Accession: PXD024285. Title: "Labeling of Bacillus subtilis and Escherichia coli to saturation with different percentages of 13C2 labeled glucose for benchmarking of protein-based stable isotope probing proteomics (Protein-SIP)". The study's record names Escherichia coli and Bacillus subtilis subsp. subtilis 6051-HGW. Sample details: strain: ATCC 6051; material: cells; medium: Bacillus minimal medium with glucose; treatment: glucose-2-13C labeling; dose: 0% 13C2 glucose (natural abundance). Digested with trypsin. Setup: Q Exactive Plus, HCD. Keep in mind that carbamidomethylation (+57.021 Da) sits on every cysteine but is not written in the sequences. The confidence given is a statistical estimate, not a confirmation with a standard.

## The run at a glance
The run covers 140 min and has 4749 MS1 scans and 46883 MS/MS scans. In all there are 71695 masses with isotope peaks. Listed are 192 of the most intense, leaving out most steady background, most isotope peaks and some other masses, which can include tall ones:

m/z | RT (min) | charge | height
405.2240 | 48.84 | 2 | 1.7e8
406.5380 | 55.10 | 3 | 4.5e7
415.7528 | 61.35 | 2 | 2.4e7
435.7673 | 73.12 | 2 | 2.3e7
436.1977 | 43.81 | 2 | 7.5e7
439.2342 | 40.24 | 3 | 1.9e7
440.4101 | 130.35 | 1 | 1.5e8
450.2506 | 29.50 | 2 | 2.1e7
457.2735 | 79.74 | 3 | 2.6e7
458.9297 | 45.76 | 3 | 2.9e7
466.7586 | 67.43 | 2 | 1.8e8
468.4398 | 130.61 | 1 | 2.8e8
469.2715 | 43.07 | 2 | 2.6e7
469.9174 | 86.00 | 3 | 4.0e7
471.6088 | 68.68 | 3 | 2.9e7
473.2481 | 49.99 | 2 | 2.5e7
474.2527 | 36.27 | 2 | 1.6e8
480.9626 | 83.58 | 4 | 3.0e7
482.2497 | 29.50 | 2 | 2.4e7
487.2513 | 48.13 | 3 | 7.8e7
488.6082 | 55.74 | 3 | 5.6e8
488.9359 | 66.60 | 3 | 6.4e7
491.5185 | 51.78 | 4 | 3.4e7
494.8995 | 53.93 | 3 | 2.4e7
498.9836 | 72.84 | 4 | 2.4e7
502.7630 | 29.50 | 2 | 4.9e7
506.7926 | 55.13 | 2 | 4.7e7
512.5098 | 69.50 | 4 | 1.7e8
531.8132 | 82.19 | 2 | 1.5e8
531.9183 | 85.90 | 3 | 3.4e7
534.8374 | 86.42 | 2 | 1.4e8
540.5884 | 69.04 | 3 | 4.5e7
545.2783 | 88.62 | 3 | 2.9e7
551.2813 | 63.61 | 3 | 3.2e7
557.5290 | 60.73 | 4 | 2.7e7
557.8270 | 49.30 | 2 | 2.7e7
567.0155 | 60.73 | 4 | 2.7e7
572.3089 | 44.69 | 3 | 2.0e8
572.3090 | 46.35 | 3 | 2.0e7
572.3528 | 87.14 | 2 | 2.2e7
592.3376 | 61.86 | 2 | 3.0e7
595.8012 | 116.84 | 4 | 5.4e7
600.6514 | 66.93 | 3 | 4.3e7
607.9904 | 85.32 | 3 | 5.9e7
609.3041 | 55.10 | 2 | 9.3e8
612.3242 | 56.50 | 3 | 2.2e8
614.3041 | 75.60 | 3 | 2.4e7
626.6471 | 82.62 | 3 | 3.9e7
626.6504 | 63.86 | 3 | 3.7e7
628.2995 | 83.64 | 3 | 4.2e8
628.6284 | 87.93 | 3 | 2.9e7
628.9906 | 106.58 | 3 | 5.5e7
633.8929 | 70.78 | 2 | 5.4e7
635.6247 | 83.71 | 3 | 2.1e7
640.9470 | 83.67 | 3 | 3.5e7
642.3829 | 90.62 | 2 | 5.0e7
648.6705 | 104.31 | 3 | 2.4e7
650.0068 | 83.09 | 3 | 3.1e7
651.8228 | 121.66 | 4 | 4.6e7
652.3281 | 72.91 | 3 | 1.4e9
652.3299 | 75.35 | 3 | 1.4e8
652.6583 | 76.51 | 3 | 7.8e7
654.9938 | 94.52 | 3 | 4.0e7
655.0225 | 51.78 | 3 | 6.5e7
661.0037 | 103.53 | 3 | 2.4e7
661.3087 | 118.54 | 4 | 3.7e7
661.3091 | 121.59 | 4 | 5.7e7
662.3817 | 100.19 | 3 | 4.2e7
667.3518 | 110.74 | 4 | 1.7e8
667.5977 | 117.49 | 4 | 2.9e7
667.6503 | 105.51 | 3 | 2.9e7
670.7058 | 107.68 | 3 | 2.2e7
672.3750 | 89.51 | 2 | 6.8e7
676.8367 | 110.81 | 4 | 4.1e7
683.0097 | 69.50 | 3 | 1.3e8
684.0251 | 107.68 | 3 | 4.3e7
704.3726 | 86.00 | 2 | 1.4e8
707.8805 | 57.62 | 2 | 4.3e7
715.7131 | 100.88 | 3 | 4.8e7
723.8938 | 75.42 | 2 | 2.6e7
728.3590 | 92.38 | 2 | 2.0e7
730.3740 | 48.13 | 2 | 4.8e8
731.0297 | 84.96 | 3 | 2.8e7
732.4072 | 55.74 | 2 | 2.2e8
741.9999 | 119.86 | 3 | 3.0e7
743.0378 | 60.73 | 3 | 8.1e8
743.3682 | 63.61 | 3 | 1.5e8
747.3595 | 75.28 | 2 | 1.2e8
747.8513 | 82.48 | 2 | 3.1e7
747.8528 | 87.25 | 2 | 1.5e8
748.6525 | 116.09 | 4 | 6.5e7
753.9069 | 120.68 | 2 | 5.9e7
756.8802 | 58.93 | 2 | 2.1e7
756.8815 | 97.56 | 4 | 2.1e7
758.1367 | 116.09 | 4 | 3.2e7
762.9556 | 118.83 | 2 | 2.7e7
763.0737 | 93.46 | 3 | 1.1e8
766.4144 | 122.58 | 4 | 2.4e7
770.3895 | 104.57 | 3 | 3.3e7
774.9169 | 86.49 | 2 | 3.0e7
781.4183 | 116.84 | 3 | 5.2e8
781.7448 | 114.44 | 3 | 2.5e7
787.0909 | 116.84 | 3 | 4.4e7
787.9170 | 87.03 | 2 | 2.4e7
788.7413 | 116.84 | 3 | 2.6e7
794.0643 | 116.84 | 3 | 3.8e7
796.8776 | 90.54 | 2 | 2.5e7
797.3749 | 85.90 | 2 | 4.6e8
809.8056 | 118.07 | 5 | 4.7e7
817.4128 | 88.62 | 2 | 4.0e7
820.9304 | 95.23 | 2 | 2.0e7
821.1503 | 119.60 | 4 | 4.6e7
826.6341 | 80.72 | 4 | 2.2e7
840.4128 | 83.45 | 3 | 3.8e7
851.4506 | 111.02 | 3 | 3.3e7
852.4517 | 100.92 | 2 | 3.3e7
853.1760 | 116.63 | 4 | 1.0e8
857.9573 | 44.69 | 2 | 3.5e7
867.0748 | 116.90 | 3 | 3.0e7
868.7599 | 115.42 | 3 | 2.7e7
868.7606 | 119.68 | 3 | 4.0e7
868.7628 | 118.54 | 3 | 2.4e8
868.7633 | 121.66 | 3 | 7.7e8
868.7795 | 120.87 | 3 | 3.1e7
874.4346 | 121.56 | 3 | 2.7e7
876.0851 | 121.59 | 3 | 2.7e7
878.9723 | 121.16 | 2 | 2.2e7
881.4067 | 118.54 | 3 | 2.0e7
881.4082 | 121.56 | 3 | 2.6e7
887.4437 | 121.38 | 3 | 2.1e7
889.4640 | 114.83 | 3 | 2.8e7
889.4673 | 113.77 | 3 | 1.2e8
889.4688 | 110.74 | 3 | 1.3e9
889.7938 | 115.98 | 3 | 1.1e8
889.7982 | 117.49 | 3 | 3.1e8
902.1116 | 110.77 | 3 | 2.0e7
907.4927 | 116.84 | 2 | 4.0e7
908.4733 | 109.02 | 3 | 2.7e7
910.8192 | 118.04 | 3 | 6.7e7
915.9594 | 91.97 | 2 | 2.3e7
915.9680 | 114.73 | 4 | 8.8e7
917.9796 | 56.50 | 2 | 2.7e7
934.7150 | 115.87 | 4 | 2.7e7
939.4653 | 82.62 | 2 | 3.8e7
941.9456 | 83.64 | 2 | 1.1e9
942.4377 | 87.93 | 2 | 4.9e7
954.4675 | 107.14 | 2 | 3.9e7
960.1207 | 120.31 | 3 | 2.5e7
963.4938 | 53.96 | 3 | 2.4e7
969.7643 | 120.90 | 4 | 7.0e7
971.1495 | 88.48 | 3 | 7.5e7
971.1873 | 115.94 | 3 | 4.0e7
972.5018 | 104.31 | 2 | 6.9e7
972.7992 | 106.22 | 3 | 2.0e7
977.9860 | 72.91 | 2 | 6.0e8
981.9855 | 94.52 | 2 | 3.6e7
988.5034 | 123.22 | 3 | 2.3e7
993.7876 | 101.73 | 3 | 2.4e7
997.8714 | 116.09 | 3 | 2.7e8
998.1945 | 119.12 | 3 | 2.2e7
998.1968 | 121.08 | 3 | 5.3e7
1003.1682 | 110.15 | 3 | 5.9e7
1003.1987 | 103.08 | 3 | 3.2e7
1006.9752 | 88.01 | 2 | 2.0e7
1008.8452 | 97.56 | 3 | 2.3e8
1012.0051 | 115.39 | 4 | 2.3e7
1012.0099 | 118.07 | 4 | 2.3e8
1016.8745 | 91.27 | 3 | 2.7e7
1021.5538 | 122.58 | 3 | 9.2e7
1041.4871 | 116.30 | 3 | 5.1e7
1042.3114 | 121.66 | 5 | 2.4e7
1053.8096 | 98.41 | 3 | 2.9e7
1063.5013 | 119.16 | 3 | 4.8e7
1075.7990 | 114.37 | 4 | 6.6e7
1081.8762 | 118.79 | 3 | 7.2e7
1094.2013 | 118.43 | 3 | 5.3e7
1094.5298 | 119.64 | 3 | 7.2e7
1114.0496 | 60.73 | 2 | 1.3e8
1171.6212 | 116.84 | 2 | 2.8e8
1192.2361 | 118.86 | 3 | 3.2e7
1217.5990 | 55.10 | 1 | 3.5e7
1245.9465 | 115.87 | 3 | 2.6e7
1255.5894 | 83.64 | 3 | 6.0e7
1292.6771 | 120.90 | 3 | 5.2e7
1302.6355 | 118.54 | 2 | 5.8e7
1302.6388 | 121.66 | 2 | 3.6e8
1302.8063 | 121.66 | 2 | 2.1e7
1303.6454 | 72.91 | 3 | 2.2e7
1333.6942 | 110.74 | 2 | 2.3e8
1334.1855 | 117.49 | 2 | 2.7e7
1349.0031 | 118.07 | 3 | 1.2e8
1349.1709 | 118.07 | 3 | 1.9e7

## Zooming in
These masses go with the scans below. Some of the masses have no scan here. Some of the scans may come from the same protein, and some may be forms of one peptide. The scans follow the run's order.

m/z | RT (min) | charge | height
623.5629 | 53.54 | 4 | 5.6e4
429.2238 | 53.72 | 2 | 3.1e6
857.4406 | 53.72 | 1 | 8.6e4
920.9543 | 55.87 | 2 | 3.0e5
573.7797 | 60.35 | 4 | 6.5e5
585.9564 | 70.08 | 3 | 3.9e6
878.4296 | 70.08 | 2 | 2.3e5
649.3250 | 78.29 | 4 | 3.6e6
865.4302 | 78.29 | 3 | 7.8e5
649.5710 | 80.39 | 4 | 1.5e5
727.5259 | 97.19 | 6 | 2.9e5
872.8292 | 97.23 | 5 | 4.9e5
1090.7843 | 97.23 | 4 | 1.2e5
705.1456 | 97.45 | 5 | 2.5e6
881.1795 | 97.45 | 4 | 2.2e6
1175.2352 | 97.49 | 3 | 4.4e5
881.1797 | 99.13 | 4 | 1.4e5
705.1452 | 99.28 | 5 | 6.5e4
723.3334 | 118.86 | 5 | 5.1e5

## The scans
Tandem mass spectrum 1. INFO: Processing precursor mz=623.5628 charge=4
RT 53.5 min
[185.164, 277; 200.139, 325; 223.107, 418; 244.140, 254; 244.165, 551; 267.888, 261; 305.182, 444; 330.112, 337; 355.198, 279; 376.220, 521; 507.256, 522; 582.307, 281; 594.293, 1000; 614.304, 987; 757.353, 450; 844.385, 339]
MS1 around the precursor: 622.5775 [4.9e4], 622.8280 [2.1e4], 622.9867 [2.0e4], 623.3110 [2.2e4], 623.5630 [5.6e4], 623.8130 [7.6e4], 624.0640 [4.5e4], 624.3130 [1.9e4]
Assigned peaks: 305.182 [y3] | 376.220 [y4] | 507.256 [y5] | 594.293 [y6] | 757.353 [y7] | 844.385 [y8] | 200.139 [b2]
Match: AKVLYITAHPHDEATSYSMATGK 90%
Protein: FMN-dependent NADH:quinone oxidoreductase 2 (azoR2, O32224)

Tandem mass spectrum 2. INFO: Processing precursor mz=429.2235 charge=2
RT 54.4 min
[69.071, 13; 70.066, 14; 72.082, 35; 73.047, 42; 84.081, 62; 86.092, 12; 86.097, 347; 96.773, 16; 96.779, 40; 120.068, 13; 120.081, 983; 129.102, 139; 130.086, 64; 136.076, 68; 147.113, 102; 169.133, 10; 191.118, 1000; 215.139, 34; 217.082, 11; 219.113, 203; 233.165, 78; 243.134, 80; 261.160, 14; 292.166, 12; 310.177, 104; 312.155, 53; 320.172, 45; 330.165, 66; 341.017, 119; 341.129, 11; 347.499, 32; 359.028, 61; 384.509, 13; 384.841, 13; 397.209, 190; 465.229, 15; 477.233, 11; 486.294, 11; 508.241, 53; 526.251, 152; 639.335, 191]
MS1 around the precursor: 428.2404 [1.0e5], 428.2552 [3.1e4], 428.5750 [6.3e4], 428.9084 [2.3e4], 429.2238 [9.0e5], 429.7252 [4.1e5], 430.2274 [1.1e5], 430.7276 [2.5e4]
Assigned peaks: 147.113 [y1] | 310.177 [y2] | 397.209 [y3] | 526.251 [y4] | 639.335 [y5] | 320.172 [y5 2+] | 219.113 [b2] | 129.102 [y1-H2O] | 130.086 [y1-NH3] | 292.166 [y2-H2O] | 508.241 [y4-H2O] | 191.118 [a2] | 215.139 [internal IE-CO] | 217.082 [internal ES] | 233.165 [internal FI-CO] | 243.134 [internal IE] | 261.160 [internal FI] | 312.155 [internal IES-H2O] | 330.165 [internal IES] | 477.233 [internal FIES] | 84.081 [imm K-NH3] | 86.097 [imm L/I] | 120.081 [imm F] | 136.076 [imm Y]
Match: AFIESYK 99%
Protein: FMN-dependent NADH:quinone oxidoreductase 2 (azoR2, O32224)

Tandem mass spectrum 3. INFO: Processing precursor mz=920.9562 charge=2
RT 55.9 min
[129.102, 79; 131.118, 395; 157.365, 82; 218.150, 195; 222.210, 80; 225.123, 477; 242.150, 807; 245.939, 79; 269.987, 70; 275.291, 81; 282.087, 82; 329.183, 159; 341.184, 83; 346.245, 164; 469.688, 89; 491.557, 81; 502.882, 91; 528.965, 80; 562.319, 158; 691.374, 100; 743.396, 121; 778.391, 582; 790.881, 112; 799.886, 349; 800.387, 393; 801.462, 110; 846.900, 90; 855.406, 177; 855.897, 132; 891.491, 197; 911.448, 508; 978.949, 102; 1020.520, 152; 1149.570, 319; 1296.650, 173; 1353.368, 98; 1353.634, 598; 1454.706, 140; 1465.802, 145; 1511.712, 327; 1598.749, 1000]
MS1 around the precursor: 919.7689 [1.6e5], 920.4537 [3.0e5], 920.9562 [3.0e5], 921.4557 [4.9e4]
Assigned peaks: 218.150 [y2] | 346.245 [y3] | 562.319 [y5] | 691.374 [y6] | 778.391 [y7] | 891.491 [y8] | 1020.520 [y9] | 1149.570 [y10] | 1296.650 [y11] | 1353.634 [y12] | 1454.706 [y13] | 1511.712 [y14] | 1598.749 [y15] | 799.886 [y15 2+] | 242.150 [b2] | 329.183 [b3] | 129.102 [y1-H2O] | 790.881 [y15-H2O 2+] | 855.406 [y16-NH3 2+] | 225.123 [b2-NH3] | 911.448 [p-H2O 2+] | 800.387 [y15 2+ iso1]
Match: LQSGTGFEELSESEKAK at M+1 99%
Protein: FMN-dependent NADH:quinone oxidoreductase 2 (azoR2, O32224)

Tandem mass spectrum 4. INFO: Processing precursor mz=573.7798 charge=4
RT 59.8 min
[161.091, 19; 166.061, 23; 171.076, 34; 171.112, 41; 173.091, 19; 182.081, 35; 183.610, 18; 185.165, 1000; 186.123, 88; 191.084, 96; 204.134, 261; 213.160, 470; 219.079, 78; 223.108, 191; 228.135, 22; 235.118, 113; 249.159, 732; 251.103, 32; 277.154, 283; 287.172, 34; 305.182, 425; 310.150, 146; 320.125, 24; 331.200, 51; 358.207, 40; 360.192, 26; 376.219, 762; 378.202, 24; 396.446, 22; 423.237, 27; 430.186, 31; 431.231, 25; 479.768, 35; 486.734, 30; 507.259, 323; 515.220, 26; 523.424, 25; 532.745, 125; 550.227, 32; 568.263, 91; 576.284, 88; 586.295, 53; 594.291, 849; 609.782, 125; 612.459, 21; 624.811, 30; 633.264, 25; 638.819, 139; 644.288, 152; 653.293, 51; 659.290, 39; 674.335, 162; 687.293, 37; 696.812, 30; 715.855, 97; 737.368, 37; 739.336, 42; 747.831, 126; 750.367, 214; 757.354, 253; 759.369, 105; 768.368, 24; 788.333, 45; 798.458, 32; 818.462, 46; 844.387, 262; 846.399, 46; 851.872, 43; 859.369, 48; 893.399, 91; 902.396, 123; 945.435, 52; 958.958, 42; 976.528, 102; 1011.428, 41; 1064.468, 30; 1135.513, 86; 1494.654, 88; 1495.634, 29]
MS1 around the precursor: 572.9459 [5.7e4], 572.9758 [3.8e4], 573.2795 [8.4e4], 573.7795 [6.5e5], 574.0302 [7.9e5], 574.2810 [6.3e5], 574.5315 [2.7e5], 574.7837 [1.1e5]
Compared with scan 1, the neutral mass is about 199.13 Da lighter. Shared peaks include scan 1's y3, y5, y6, y7 and y8.
Assigned peaks: 204.134 [y2] | 305.182 [y3] | 507.259 [y5] | 594.291 [y6] | 757.354 [y7] | 844.387 [y8] | 945.435 [y9] | 1494.654 [y14] | 747.831 [y14 2+] | 851.872 [y16 2+] | 902.396 [y17 2+] | 213.160 [b2] | 376.219 [b3] | 798.458 [b7] | 638.819 [b11 2+] | 674.335 [b12 2+] | 186.123 [y2-H2O] | 287.172 [y3-H2O] | 358.207 [y4-H2O] | 576.284 [y6-H2O] | 893.399 [y17-H2O 2+] | 715.855 [b13-H2O 2+] | 759.369 [b14-H2O 2+] | 185.165 [a2] | 173.091 [internal TA] | 191.084 [internal SM-CO] | 219.079 [internal SM] | 223.108 [internal SY-CO] | 235.118 [internal HP] | 249.159 [internal LY-CO] | 251.103 [internal SY] | 277.154 [internal LY] | 310.150 [internal TAH] | 360.192 [internal YIT-H2O] | 378.202 [internal YIT] | 423.237 [internal ITAH] | 550.227 [internal PHDEA]
Match: VLYITAHPHDEATSYSMATGK 99%
Protein: FMN-dependent NADH:quinone oxidoreductase 2 (azoR2, O32224)

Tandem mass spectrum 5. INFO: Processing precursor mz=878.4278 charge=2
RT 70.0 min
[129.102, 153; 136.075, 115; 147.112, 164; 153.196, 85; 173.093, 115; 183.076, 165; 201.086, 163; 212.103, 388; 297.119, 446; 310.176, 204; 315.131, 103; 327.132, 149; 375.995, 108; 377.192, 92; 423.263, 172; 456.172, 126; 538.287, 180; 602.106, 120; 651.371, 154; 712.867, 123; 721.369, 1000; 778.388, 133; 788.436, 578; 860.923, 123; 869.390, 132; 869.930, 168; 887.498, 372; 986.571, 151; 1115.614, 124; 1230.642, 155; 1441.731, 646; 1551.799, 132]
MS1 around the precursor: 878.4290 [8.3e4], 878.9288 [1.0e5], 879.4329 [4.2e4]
Assigned peaks: 147.112 [y1] | 310.176 [y2] | 423.263 [y3] | 538.287 [y4] | 651.371 [y5] | 788.436 [y6] | 887.498 [y7] | 986.571 [y8] | 1115.614 [y9] | 1230.642 [y10] | 1441.731 [y12] | 721.369 [y12 2+] | 778.388 [y13 2+] | 201.086 [b2] | 315.131 [b3] | 129.102 [y1-H2O] | 712.867 [y12-NH3 2+] | 183.076 [b2-H2O] | 297.119 [b3-H2O] | 173.093 [a2] | 869.930 [p-NH3 2+] | 212.103 [internal NP] | 327.132 [internal PND] | 456.172 [internal PNDE] | 136.075 [imm Y]
Match: EANPNDEVVHIDLYK 99%
Protein: FMN-dependent NADH:quinone oxidoreductase 2 (azoR2, O32224)

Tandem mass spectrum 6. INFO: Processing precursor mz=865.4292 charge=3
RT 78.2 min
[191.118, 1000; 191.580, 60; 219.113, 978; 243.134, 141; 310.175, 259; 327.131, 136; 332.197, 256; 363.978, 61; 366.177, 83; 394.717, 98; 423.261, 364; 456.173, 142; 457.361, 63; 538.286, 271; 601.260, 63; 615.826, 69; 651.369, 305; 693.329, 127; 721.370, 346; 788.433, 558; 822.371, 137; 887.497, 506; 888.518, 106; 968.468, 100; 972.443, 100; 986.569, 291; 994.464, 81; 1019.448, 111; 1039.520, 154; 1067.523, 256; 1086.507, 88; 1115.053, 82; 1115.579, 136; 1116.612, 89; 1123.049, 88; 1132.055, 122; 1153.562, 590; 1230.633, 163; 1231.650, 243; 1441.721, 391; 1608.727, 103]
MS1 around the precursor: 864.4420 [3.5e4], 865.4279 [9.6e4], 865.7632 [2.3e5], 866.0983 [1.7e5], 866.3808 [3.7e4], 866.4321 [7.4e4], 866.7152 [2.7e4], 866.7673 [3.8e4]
Relative to scan 5, this peptide measures about 838.42 Da heavier. Shared peaks include scan 5's y4, y5, y6, y7, y8, y10, y12 and y12 2+. Shifted by that mass: scan 5's b2 to 1039.520 (b9 here), b3 to 1153.562 (b10 here).
Assigned peaks: 310.175 [y2] | 423.261 [y3] | 538.286 [y4] | 651.369 [y5] | 788.433 [y6] | 394.717 [y6 2+] | 887.497 [y7] | 986.569 [y8] | 1230.633 [y10] | 615.826 [y10 2+] | 1441.721 [y12] | 721.370 [y12 2+] | 1067.523 [y18 2+] | 1132.055 [y19 2+] | 219.113 [b2] | 332.197 [b3] | 968.468 [b8] | 1039.520 [b9] | 1153.562 [b10] | 1608.727 [b14] | 972.443 [b17 2+] | 1086.507 [b19 2+] | 1123.049 [y19-H2O 2+] | 693.329 [b6-H2O] | 191.118 [a2] | 243.134 [internal IE] | 327.131 [internal PND] | 366.177 [internal HID] | 456.173 [internal PNDE]
Match: AFIESYKEANPNDEVVHIDLYK 99%
Protein: FMN-dependent NADH:quinone oxidoreductase 2 (azoR2, O32224)

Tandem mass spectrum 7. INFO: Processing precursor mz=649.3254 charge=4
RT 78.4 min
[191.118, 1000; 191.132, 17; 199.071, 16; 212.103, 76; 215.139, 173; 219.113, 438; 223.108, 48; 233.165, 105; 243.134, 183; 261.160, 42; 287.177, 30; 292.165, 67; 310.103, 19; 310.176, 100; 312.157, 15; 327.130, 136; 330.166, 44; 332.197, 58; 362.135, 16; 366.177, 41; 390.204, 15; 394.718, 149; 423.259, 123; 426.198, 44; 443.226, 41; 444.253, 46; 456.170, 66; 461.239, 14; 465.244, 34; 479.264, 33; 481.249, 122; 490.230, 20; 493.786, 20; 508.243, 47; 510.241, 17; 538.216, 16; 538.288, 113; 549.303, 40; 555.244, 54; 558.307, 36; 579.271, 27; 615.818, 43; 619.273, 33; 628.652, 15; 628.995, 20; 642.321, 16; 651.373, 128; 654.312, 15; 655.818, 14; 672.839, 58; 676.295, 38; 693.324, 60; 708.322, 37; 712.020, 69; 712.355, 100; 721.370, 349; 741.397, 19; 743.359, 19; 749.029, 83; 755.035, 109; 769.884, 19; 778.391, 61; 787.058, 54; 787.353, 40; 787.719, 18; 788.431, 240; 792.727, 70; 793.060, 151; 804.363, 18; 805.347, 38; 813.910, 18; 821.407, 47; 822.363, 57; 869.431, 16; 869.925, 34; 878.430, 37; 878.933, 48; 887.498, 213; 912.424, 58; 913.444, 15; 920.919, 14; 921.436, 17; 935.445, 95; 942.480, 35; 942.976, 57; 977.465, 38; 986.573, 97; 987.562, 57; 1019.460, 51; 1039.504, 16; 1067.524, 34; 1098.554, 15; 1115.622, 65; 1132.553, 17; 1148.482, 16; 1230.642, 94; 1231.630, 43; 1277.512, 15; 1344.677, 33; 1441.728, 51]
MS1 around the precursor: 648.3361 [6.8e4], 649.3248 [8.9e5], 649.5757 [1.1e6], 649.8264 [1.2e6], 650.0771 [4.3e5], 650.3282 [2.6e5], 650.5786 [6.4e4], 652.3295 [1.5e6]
The same neutral mass as scan 6, in a different charge state and at about the same time. The peaks in common include that scan's y6 2+, y7, y8, y10, y10 2+, y12, y12 2+ and y18 2+.
Assigned peaks: 310.176 [y2] | 423.259 [y3] | 538.288 [y4] | 651.373 [y5] | 788.431 [y6] | 394.718 [y6 2+] | 887.498 [y7] | 444.253 [y7 2+] | 986.573 [y8] | 493.786 [y8 2+] | 558.307 [y9 2+] | 1230.642 [y10] | 615.818 [y10 2+] | 1344.677 [y11] | 672.839 [y11 2+] | 1441.728 [y12] | 721.370 [y12 2+] | 481.249 [y12 3+] | 778.391 [y13 2+] | 813.910 [y14 2+] | 878.430 [y15 2+] | 942.480 [y16 2+] | 628.652 [y16 3+] | 1067.524 [y18 2+] | 712.020 [y18 3+] | 755.035 [y19 3+] | 792.727 [y20 3+] | 219.113 [b2] | 332.197 [b3] | 461.239 [b4] | 1039.504 [b9] | 292.165 [y2-H2O] | 549.303 [y9-H2O 2+] | 769.884 [y13-NH3 2+] | 869.431 [y15-H2O 2+] | 869.925 [y15-NH3 2+] | 443.226 [b4-H2O] | 693.324 [b6-H2O] | 191.118 [a2] | 212.103 [internal NP] | 215.139 [internal IE-CO] | 233.165 [internal FI-CO] | 243.134 [internal IE] | 261.160 [internal FI] | 312.157 [internal IES-H2O] | 327.130 [internal PND] | 330.166 [internal IES] | 366.177 [internal HID] | 390.204 [internal FIE] | 456.170 [internal PNDE] | 465.244 [internal EVVH] | 479.264 [internal HIDL] | 508.243 [internal ESYK] | 555.244 [internal PNDEV] | 654.312 [internal PNDEVV] | 712.355 [y18 3+ iso1] | 793.060 [y20 3+ iso1] | 878.933 [y15 2+ iso1] | 942.976 [y16 2+ iso1]
Match: AFIESYKEANPNDEVVHIDLYK 99%
Protein: FMN-dependent NADH:quinone oxidoreductase 2 (azoR2, O32224)

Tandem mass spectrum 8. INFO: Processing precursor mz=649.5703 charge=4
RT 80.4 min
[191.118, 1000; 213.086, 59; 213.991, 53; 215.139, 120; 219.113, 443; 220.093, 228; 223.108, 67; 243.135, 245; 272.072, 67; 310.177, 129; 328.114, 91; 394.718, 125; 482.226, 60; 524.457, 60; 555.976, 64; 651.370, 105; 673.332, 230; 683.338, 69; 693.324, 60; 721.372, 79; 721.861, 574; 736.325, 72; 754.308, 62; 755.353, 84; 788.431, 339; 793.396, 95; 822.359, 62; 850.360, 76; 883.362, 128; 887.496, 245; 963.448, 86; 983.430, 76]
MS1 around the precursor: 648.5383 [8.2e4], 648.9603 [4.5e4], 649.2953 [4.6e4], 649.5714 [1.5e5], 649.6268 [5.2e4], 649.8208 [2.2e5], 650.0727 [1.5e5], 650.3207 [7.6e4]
Against scan 7, the neutral mass is about 0.98 Da heavier. Recurring here: scan 7's b2, y2, y5, y6, y6 2+ and y7. Shifted by that mass, divided by the ion's charge: that scan's y11 2+ to 673.332, y12 2+ to 721.861, y19 3+ to 755.353.
Assigned peaks: 310.177 [y2] | 651.370 [y5] | 788.431 [y6] | 394.718 [y6 2+] | 887.496 [y7] | 673.332 [y11 2+] | 721.861 [y12 2+] | 683.338 [y17 3+] | 755.353 [y19 3+] | 219.113 [b2] | 693.324 [b6-H2O] | 191.118 [a2] | 213.086 [internal PN(deam)] | 215.139 [internal IE-CO] | 243.135 [internal IE] | 328.114 [internal PN(deam)D]
Match: AFIESYKEANPN(deam)DEVVHIDLYK 80% / other 20%
Protein: FMN-dependent NADH:quinone oxidoreductase 2 (azoR2, O32224), if the peptide is right

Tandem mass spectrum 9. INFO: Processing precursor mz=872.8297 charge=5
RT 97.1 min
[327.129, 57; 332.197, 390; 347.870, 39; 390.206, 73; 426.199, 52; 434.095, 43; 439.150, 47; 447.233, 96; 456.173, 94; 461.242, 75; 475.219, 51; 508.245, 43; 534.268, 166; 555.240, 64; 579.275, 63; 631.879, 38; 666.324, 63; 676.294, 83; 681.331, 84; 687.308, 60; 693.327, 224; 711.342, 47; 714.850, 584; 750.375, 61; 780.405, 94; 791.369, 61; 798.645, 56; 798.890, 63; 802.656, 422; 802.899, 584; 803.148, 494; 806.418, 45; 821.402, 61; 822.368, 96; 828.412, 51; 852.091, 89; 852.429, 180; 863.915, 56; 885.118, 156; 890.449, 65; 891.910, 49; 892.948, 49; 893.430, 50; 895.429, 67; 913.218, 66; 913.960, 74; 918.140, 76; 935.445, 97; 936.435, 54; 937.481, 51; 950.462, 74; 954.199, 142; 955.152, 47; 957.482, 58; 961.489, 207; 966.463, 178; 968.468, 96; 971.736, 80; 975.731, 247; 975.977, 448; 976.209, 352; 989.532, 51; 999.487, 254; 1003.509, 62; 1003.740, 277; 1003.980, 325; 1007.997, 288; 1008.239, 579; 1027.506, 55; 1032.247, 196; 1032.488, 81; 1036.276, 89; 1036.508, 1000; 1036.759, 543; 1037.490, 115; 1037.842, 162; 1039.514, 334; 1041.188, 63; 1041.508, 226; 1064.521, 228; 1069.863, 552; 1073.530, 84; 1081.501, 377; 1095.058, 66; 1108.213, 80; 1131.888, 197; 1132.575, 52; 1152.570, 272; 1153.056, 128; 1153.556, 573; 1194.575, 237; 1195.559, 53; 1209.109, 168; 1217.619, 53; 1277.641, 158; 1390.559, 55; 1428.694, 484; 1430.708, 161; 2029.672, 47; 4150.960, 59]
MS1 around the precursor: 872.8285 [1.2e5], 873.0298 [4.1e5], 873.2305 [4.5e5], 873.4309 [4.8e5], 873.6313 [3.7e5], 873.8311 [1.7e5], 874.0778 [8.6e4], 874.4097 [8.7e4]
Against scan 7, this peptide measures about 1765.84 Da heavier. The peaks in common include scan 7's b3, b4 and b9. Moved by the same mass, divided by the ion's charge: scan 7's y6 2+ to 1277.641 (y22 2+ here), y12 3+ to 1069.863 (y28 3+ here).
Assigned peaks: 390.206 [y3] | 447.233 [y4] | 534.268 [y5] | 681.331 [y6] | 780.405 [y7] | 895.429 [y8] | 966.463 [y9] | 1081.501 [y10] | 1194.575 [y11] | 666.324 [y12 2+] | 1428.694 [y13] | 714.850 [y13 2+] | 828.412 [y15 2+] | 892.948 [y16 2+] | 1095.058 [y19 2+] | 1152.570 [y20 2+] | 1209.109 [y21 2+] | 806.418 [y21 3+] | 1277.641 [y22 2+] | 852.091 [y22 3+] | 885.118 [y23 3+] | 918.140 [y24 3+] | 999.487 [y26 3+] | 1069.863 [y28 3+] | 332.197 [b3] | 461.242 [b4] | 711.342 [b6] | 968.468 [b8] | 1039.514 [b9] | 1153.556 [b10] | 475.219 [y9-NH3 2+] | 693.327 [b6-H2O] | 950.462 [b8-H2O] | 327.129 [internal PND] | 456.173 [internal PNDE] | 555.240 [internal PNDEV] | 852.429 [y22 3+ iso1]
Match: AFIESYKEANPNDEVVHIDLYKENIPHIDADVFSGWGK 99%
Protein: FMN-dependent NADH:quinone oxidoreductase 2 (azoR2, O32224)

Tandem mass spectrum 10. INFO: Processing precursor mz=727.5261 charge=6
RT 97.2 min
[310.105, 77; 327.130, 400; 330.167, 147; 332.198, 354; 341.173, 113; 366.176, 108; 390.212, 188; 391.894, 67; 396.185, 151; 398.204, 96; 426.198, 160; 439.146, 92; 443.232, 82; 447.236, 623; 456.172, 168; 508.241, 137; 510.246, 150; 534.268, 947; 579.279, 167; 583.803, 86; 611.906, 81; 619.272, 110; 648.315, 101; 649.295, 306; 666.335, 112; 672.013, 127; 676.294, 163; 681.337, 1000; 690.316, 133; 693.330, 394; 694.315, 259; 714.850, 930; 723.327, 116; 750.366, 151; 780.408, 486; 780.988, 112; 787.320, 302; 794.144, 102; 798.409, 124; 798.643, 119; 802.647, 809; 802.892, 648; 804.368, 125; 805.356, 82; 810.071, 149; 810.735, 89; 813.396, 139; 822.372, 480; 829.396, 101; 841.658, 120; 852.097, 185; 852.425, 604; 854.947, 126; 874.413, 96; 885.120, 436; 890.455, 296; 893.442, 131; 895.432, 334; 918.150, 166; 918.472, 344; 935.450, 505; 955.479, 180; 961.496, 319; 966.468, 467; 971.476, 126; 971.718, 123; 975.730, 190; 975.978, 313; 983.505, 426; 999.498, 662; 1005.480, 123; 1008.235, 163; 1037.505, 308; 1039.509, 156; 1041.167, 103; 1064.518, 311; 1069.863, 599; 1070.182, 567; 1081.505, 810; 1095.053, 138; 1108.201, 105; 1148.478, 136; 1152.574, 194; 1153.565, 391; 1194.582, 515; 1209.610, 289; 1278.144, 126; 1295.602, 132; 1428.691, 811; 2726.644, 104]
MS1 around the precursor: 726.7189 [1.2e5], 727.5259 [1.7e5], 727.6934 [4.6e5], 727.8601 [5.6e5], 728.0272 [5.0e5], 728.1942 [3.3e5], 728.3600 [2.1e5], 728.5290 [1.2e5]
Same neutral mass as scan 9, in a different charge state and at about the same time. Shared peaks include scan 9's y13 2+, y19 2+, y20 2+, y22 3+, y23 3+, y24 3+, y26 3+ and y28 3+.
Assigned peaks: 390.212 [y3] | 447.236 [y4] | 534.268 [y5] | 681.337 [y6] | 341.173 [y6 2+] | 780.408 [y7] | 895.432 [y8] | 966.468 [y9] | 1081.505 [y10] | 1194.582 [y11] | 1428.691 [y13] | 714.850 [y13 2+] | 1095.053 [y19 2+] | 1152.574 [y20 2+] | 852.097 [y22 3+] | 885.120 [y23 3+] | 918.150 [y24 3+] | 999.498 [y26 3+] | 1037.505 [y27 3+] | 1069.863 [y28 3+] | 332.198 [b3] | 1039.509 [b9] | 1153.565 [b10] | 443.232 [b4-H2O] | 693.330 [b6-H2O] | 327.130 [internal PND] | 330.167 [internal IES] | 366.176 [internal HID] | 456.172 [internal PNDE] | 508.241 [internal ESYK] | 649.295 [internal PHIDAD]
Match: AFIESYKEANPNDEVVHIDLYKENIPHIDADVFSGWGK 99%
Protein: FMN-dependent NADH:quinone oxidoreductase 2 (azoR2, O32224)

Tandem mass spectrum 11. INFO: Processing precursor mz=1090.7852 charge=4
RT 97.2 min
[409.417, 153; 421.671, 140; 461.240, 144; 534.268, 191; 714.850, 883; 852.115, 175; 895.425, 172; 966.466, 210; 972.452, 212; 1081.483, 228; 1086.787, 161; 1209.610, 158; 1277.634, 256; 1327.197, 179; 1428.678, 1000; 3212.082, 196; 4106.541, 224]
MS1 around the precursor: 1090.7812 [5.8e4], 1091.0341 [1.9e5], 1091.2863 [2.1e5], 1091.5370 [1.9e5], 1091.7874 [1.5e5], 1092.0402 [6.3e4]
Same neutral mass as scan 9, at another charge and at about the same time. Shared peaks include scan 9's b4, y5, y8, y9, y10, y13, y13 2+ and y22 2+.
Assigned peaks: 534.268 [y5] | 895.425 [y8] | 966.466 [y9] | 1081.483 [y10] | 1428.678 [y13] | 714.850 [y13 2+] | 1277.634 [y22 2+] | 1327.197 [y23 2+] | 461.240 [b4] | 972.452 [b17 2+]
Match: AFIESYKEANPNDEVVHIDLYKENIPHIDADVFSGWGK 60% / other 40%
Protein: FMN-dependent NADH:quinone oxidoreductase 2 (azoR2, O32224), if the peptide is right

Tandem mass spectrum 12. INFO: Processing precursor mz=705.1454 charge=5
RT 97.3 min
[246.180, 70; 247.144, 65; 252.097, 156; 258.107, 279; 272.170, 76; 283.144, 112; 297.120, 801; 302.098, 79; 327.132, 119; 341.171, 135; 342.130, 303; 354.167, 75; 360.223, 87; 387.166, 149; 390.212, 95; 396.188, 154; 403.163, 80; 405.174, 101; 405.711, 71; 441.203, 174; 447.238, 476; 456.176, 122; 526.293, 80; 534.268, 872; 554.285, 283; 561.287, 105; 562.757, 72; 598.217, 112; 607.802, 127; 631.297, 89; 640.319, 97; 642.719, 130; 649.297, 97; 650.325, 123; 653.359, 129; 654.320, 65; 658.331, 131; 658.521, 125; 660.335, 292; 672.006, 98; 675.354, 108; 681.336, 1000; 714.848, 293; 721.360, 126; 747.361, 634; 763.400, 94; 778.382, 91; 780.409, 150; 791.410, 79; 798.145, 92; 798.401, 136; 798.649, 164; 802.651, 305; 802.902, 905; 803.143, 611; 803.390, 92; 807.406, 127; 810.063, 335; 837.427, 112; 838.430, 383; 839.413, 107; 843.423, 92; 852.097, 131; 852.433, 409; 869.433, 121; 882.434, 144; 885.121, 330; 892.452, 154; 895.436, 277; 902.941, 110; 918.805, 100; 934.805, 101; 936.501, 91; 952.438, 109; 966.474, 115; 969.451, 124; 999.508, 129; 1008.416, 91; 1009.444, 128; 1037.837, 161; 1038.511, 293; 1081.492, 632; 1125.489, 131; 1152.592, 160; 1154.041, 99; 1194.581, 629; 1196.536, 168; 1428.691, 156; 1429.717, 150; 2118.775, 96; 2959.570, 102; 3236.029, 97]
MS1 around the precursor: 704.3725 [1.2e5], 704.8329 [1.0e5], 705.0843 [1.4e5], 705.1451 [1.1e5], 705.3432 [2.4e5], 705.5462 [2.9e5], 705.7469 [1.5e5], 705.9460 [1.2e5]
Against scan 9, this peptide measures about 838.42 Da lighter. Recurring here: that scan's y9, y10, y11, y13, y13 2+, y22 3+, y23 3+ and y26 3+.
Assigned peaks: 390.212 [y3] | 447.238 [y4] | 534.268 [y5] | 681.336 [y6] | 341.171 [y6 2+] | 780.409 [y7] | 895.436 [y8] | 966.474 [y9] | 1081.492 [y10] | 1194.581 [y11] | 1428.691 [y13] | 714.848 [y13 2+] | 1038.511 [y18 2+] | 852.097 [y22 3+] | 885.121 [y23 3+] | 999.508 [y26 3+] | 869.433 [b15 2+] | 297.120 [b3-H2O] | 302.098 [internal DAD] | 327.132 [internal PND] | 456.176 [internal PNDE] | 649.297 [internal PHIDAD]
Match: EANPNDEVVHIDLYKENIPHIDADVFSGWGK 99%
Protein: FMN-dependent NADH:quinone oxidoreductase 2 (azoR2, O32224)

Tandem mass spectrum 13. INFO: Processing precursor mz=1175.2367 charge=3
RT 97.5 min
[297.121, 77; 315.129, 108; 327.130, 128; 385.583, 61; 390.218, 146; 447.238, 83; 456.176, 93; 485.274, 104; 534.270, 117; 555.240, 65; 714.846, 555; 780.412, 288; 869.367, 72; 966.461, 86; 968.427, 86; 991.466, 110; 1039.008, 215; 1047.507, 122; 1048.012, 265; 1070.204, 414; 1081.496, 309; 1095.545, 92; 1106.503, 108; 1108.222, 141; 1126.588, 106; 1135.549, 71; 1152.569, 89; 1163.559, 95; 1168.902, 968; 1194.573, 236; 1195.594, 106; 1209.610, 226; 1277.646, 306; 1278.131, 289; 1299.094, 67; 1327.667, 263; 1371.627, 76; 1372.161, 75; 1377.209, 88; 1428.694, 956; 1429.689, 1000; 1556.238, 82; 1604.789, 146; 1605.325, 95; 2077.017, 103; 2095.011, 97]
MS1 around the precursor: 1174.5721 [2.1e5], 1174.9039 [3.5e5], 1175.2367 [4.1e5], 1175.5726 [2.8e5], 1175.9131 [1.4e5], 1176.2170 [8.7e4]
Assigned peaks: 390.218 [y3] | 447.238 [y4] | 534.270 [y5] | 780.412 [y7] | 966.461 [y9] | 1081.496 [y10] | 1194.573 [y11] | 1428.694 [y13] | 714.846 [y13 2+] | 2077.017 [y18] | 1039.008 [y18 2+] | 1095.545 [y19 2+] | 1209.610 [y21 2+] | 1278.131 [y22 2+] | 1327.667 [y23 2+] | 1377.209 [y24 2+] | 1556.238 [y27 2+] | 1604.789 [y28 2+] | 315.129 [b3] | 869.367 [b8] | 968.427 [b9] | 991.466 [b17 2+] | 2095.011 [b18] | 1048.012 [b18 2+] | 1372.161 [b24 2+] | 297.121 [b3-H2O] | 1168.902 [p-H2O 3+] | 327.130 [internal PND] | 456.176 [internal PNDE] | 555.240 [internal PNDEV] | 1429.689 [y13 iso1]
Match: EANPNDEVVHIDLYKEN(deam)IPHIDADVFSGWGK at M+1 90%
Protein: FMN-dependent NADH:quinone oxidoreductase 2 (azoR2, O32224)

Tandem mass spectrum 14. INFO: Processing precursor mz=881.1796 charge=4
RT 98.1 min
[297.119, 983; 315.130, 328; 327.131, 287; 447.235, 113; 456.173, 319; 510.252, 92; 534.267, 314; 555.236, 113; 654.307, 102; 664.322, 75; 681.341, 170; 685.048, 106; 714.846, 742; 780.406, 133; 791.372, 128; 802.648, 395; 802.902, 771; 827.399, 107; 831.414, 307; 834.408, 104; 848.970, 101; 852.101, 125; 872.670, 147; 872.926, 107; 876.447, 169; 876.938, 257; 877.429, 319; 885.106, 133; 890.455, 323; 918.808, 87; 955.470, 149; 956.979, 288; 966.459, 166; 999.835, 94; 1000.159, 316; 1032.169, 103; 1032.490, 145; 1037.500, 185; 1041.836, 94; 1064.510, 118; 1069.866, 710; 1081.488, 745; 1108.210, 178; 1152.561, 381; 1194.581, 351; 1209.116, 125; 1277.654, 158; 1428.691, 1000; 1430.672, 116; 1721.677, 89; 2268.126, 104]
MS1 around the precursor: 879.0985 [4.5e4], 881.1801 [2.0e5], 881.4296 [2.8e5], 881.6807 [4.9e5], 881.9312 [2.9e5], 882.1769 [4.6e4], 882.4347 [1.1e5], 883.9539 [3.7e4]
The same neutral mass as scan 12, in a different charge state. Shared peaks include that scan's y7, y9, y10, y11, y13, y13 2+, y22 3+ and y23 3+.
Assigned peaks: 447.235 [y4] | 534.267 [y5] | 681.341 [y6] | 780.406 [y7] | 966.459 [y9] | 1081.488 [y10] | 1194.581 [y11] | 1428.691 [y13] | 714.846 [y13 2+] | 956.979 [y17 2+] | 1152.561 [y20 2+] | 1209.116 [y21 2+] | 1277.654 [y22 2+] | 852.101 [y22 3+] | 885.106 [y23 3+] | 1037.500 [y27 3+] | 1069.866 [y28 3+] | 802.648 [y28 4+] | 315.130 [b3] | 664.322 [y6-NH3] | 877.429 [y8-H2O] | 297.119 [b3-H2O] | 876.938 [p-NH3 4+] | 327.131 [internal PND] | 456.173 [internal PNDE] | 654.307 [internal PNDEVV] | 802.902 [y28 4+ iso1]
Match: EANPNDEVVHIDLYKENIPHIDADVFSGWGK 99%
Protein: FMN-dependent NADH:quinone oxidoreductase 2 (azoR2, O32224)

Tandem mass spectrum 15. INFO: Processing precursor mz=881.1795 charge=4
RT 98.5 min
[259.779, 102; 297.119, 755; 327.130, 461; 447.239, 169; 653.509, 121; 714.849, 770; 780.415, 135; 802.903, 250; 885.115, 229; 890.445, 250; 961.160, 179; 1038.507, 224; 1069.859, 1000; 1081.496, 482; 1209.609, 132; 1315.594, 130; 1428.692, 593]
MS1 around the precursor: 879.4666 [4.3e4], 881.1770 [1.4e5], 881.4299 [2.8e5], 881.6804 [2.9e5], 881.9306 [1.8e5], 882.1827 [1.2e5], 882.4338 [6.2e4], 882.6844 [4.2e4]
Same precursor as scan 14 and at about the same time. The peaks in common include that scan's y4, y7, y10, y13, y13 2+, y23 3+ and y28 3+.
Assigned peaks: 447.239 [y4] | 780.415 [y7] | 1081.496 [y10] | 1428.692 [y13] | 714.849 [y13 2+] | 1038.507 [y18 2+] | 885.115 [y23 3+] | 961.160 [y25 3+] | 1069.859 [y28 3+] | 297.119 [b3-H2O] | 1315.594 [b12-H2O] | 327.130 [internal PND]
Match: EANPNDEVVHIDLYKENIPHIDADVFSGWGK 90%
Protein: FMN-dependent NADH:quinone oxidoreductase 2 (azoR2, O32224)

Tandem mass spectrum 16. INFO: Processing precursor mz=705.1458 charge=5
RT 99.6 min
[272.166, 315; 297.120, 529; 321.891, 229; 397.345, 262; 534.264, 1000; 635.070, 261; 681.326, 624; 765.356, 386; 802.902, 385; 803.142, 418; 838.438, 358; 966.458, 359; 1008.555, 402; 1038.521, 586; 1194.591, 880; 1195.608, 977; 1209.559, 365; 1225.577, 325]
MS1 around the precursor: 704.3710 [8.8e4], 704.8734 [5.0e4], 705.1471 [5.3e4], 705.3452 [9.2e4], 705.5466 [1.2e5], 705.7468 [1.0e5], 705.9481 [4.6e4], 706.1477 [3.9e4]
Same precursor as scan 12, but 2 min later. Recurring here: scan 12's y5, y6, y9, y11 and y18 2+.
Assigned peaks: 534.264 [y5] | 681.326 [y6] | 966.458 [y9] | 1194.591 [y11] | 1038.521 [y18 2+] | 297.120 [b3-H2O]
Match: EANPNDEVVHIDLYKENIPHIDADVFSGWGK 60% / other 40%
Protein: FMN-dependent NADH:quinone oxidoreductase 2 (azoR2, O32224), if the peptide is right

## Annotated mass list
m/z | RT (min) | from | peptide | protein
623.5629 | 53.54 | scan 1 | AKVLYITAHPHDEATSYSMATGK | azoR2
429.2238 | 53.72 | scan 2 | AFIESYK | azoR2
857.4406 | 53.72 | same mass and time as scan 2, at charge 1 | AFIESYK | azoR2
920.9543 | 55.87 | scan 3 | LQSGTGFEELSESEKAK at M+1 | azoR2
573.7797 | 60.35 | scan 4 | VLYITAHPHDEATSYSMATGK | azoR2
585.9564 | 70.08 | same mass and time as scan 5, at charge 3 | EANPNDEVVHIDLYK | azoR2
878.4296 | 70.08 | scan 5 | EANPNDEVVHIDLYK | azoR2
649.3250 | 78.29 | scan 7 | AFIESYKEANPNDEVVHIDLYK | azoR2
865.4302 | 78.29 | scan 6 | AFIESYKEANPNDEVVHIDLYK | azoR2
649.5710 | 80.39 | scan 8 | AFIESYKEANPN(deam)DEVVHIDLYK (uncertain) | azoR2, if the peptide is right
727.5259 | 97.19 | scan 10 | AFIESYKEANPNDEVVHIDLYKENIPHIDADVFSGWGK | azoR2
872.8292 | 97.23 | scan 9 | AFIESYKEANPNDEVVHIDLYKENIPHIDADVFSGWGK | azoR2
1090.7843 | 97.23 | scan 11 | AFIESYKEANPNDEVVHIDLYKENIPHIDADVFSGWGK (uncertain) | azoR2, if the peptide is right
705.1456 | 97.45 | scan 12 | EANPNDEVVHIDLYKENIPHIDADVFSGWGK | azoR2
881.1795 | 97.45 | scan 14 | EANPNDEVVHIDLYKENIPHIDADVFSGWGK | azoR2
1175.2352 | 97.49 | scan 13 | EANPNDEVVHIDLYKEN(deam)IPHIDADVFSGWGK at M+1 | azoR2
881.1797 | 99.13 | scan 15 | EANPNDEVVHIDLYKENIPHIDADVFSGWGK | azoR2
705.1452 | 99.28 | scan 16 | EANPNDEVVHIDLYKENIPHIDADVFSGWGK (uncertain) | azoR2, if the peptide is right
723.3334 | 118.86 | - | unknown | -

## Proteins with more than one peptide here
- Scans 1, 2, 3, 4, 5, 6, 7, 9, 10, 12, 13, 14 and 15: 8 peptides of FMN-dependent NADH:quinone oxidoreductase 2 (azoR2, O32224). These scans cover residues 2-79 of its 211 residues. Scans 8, 11 and 16 may belong here too.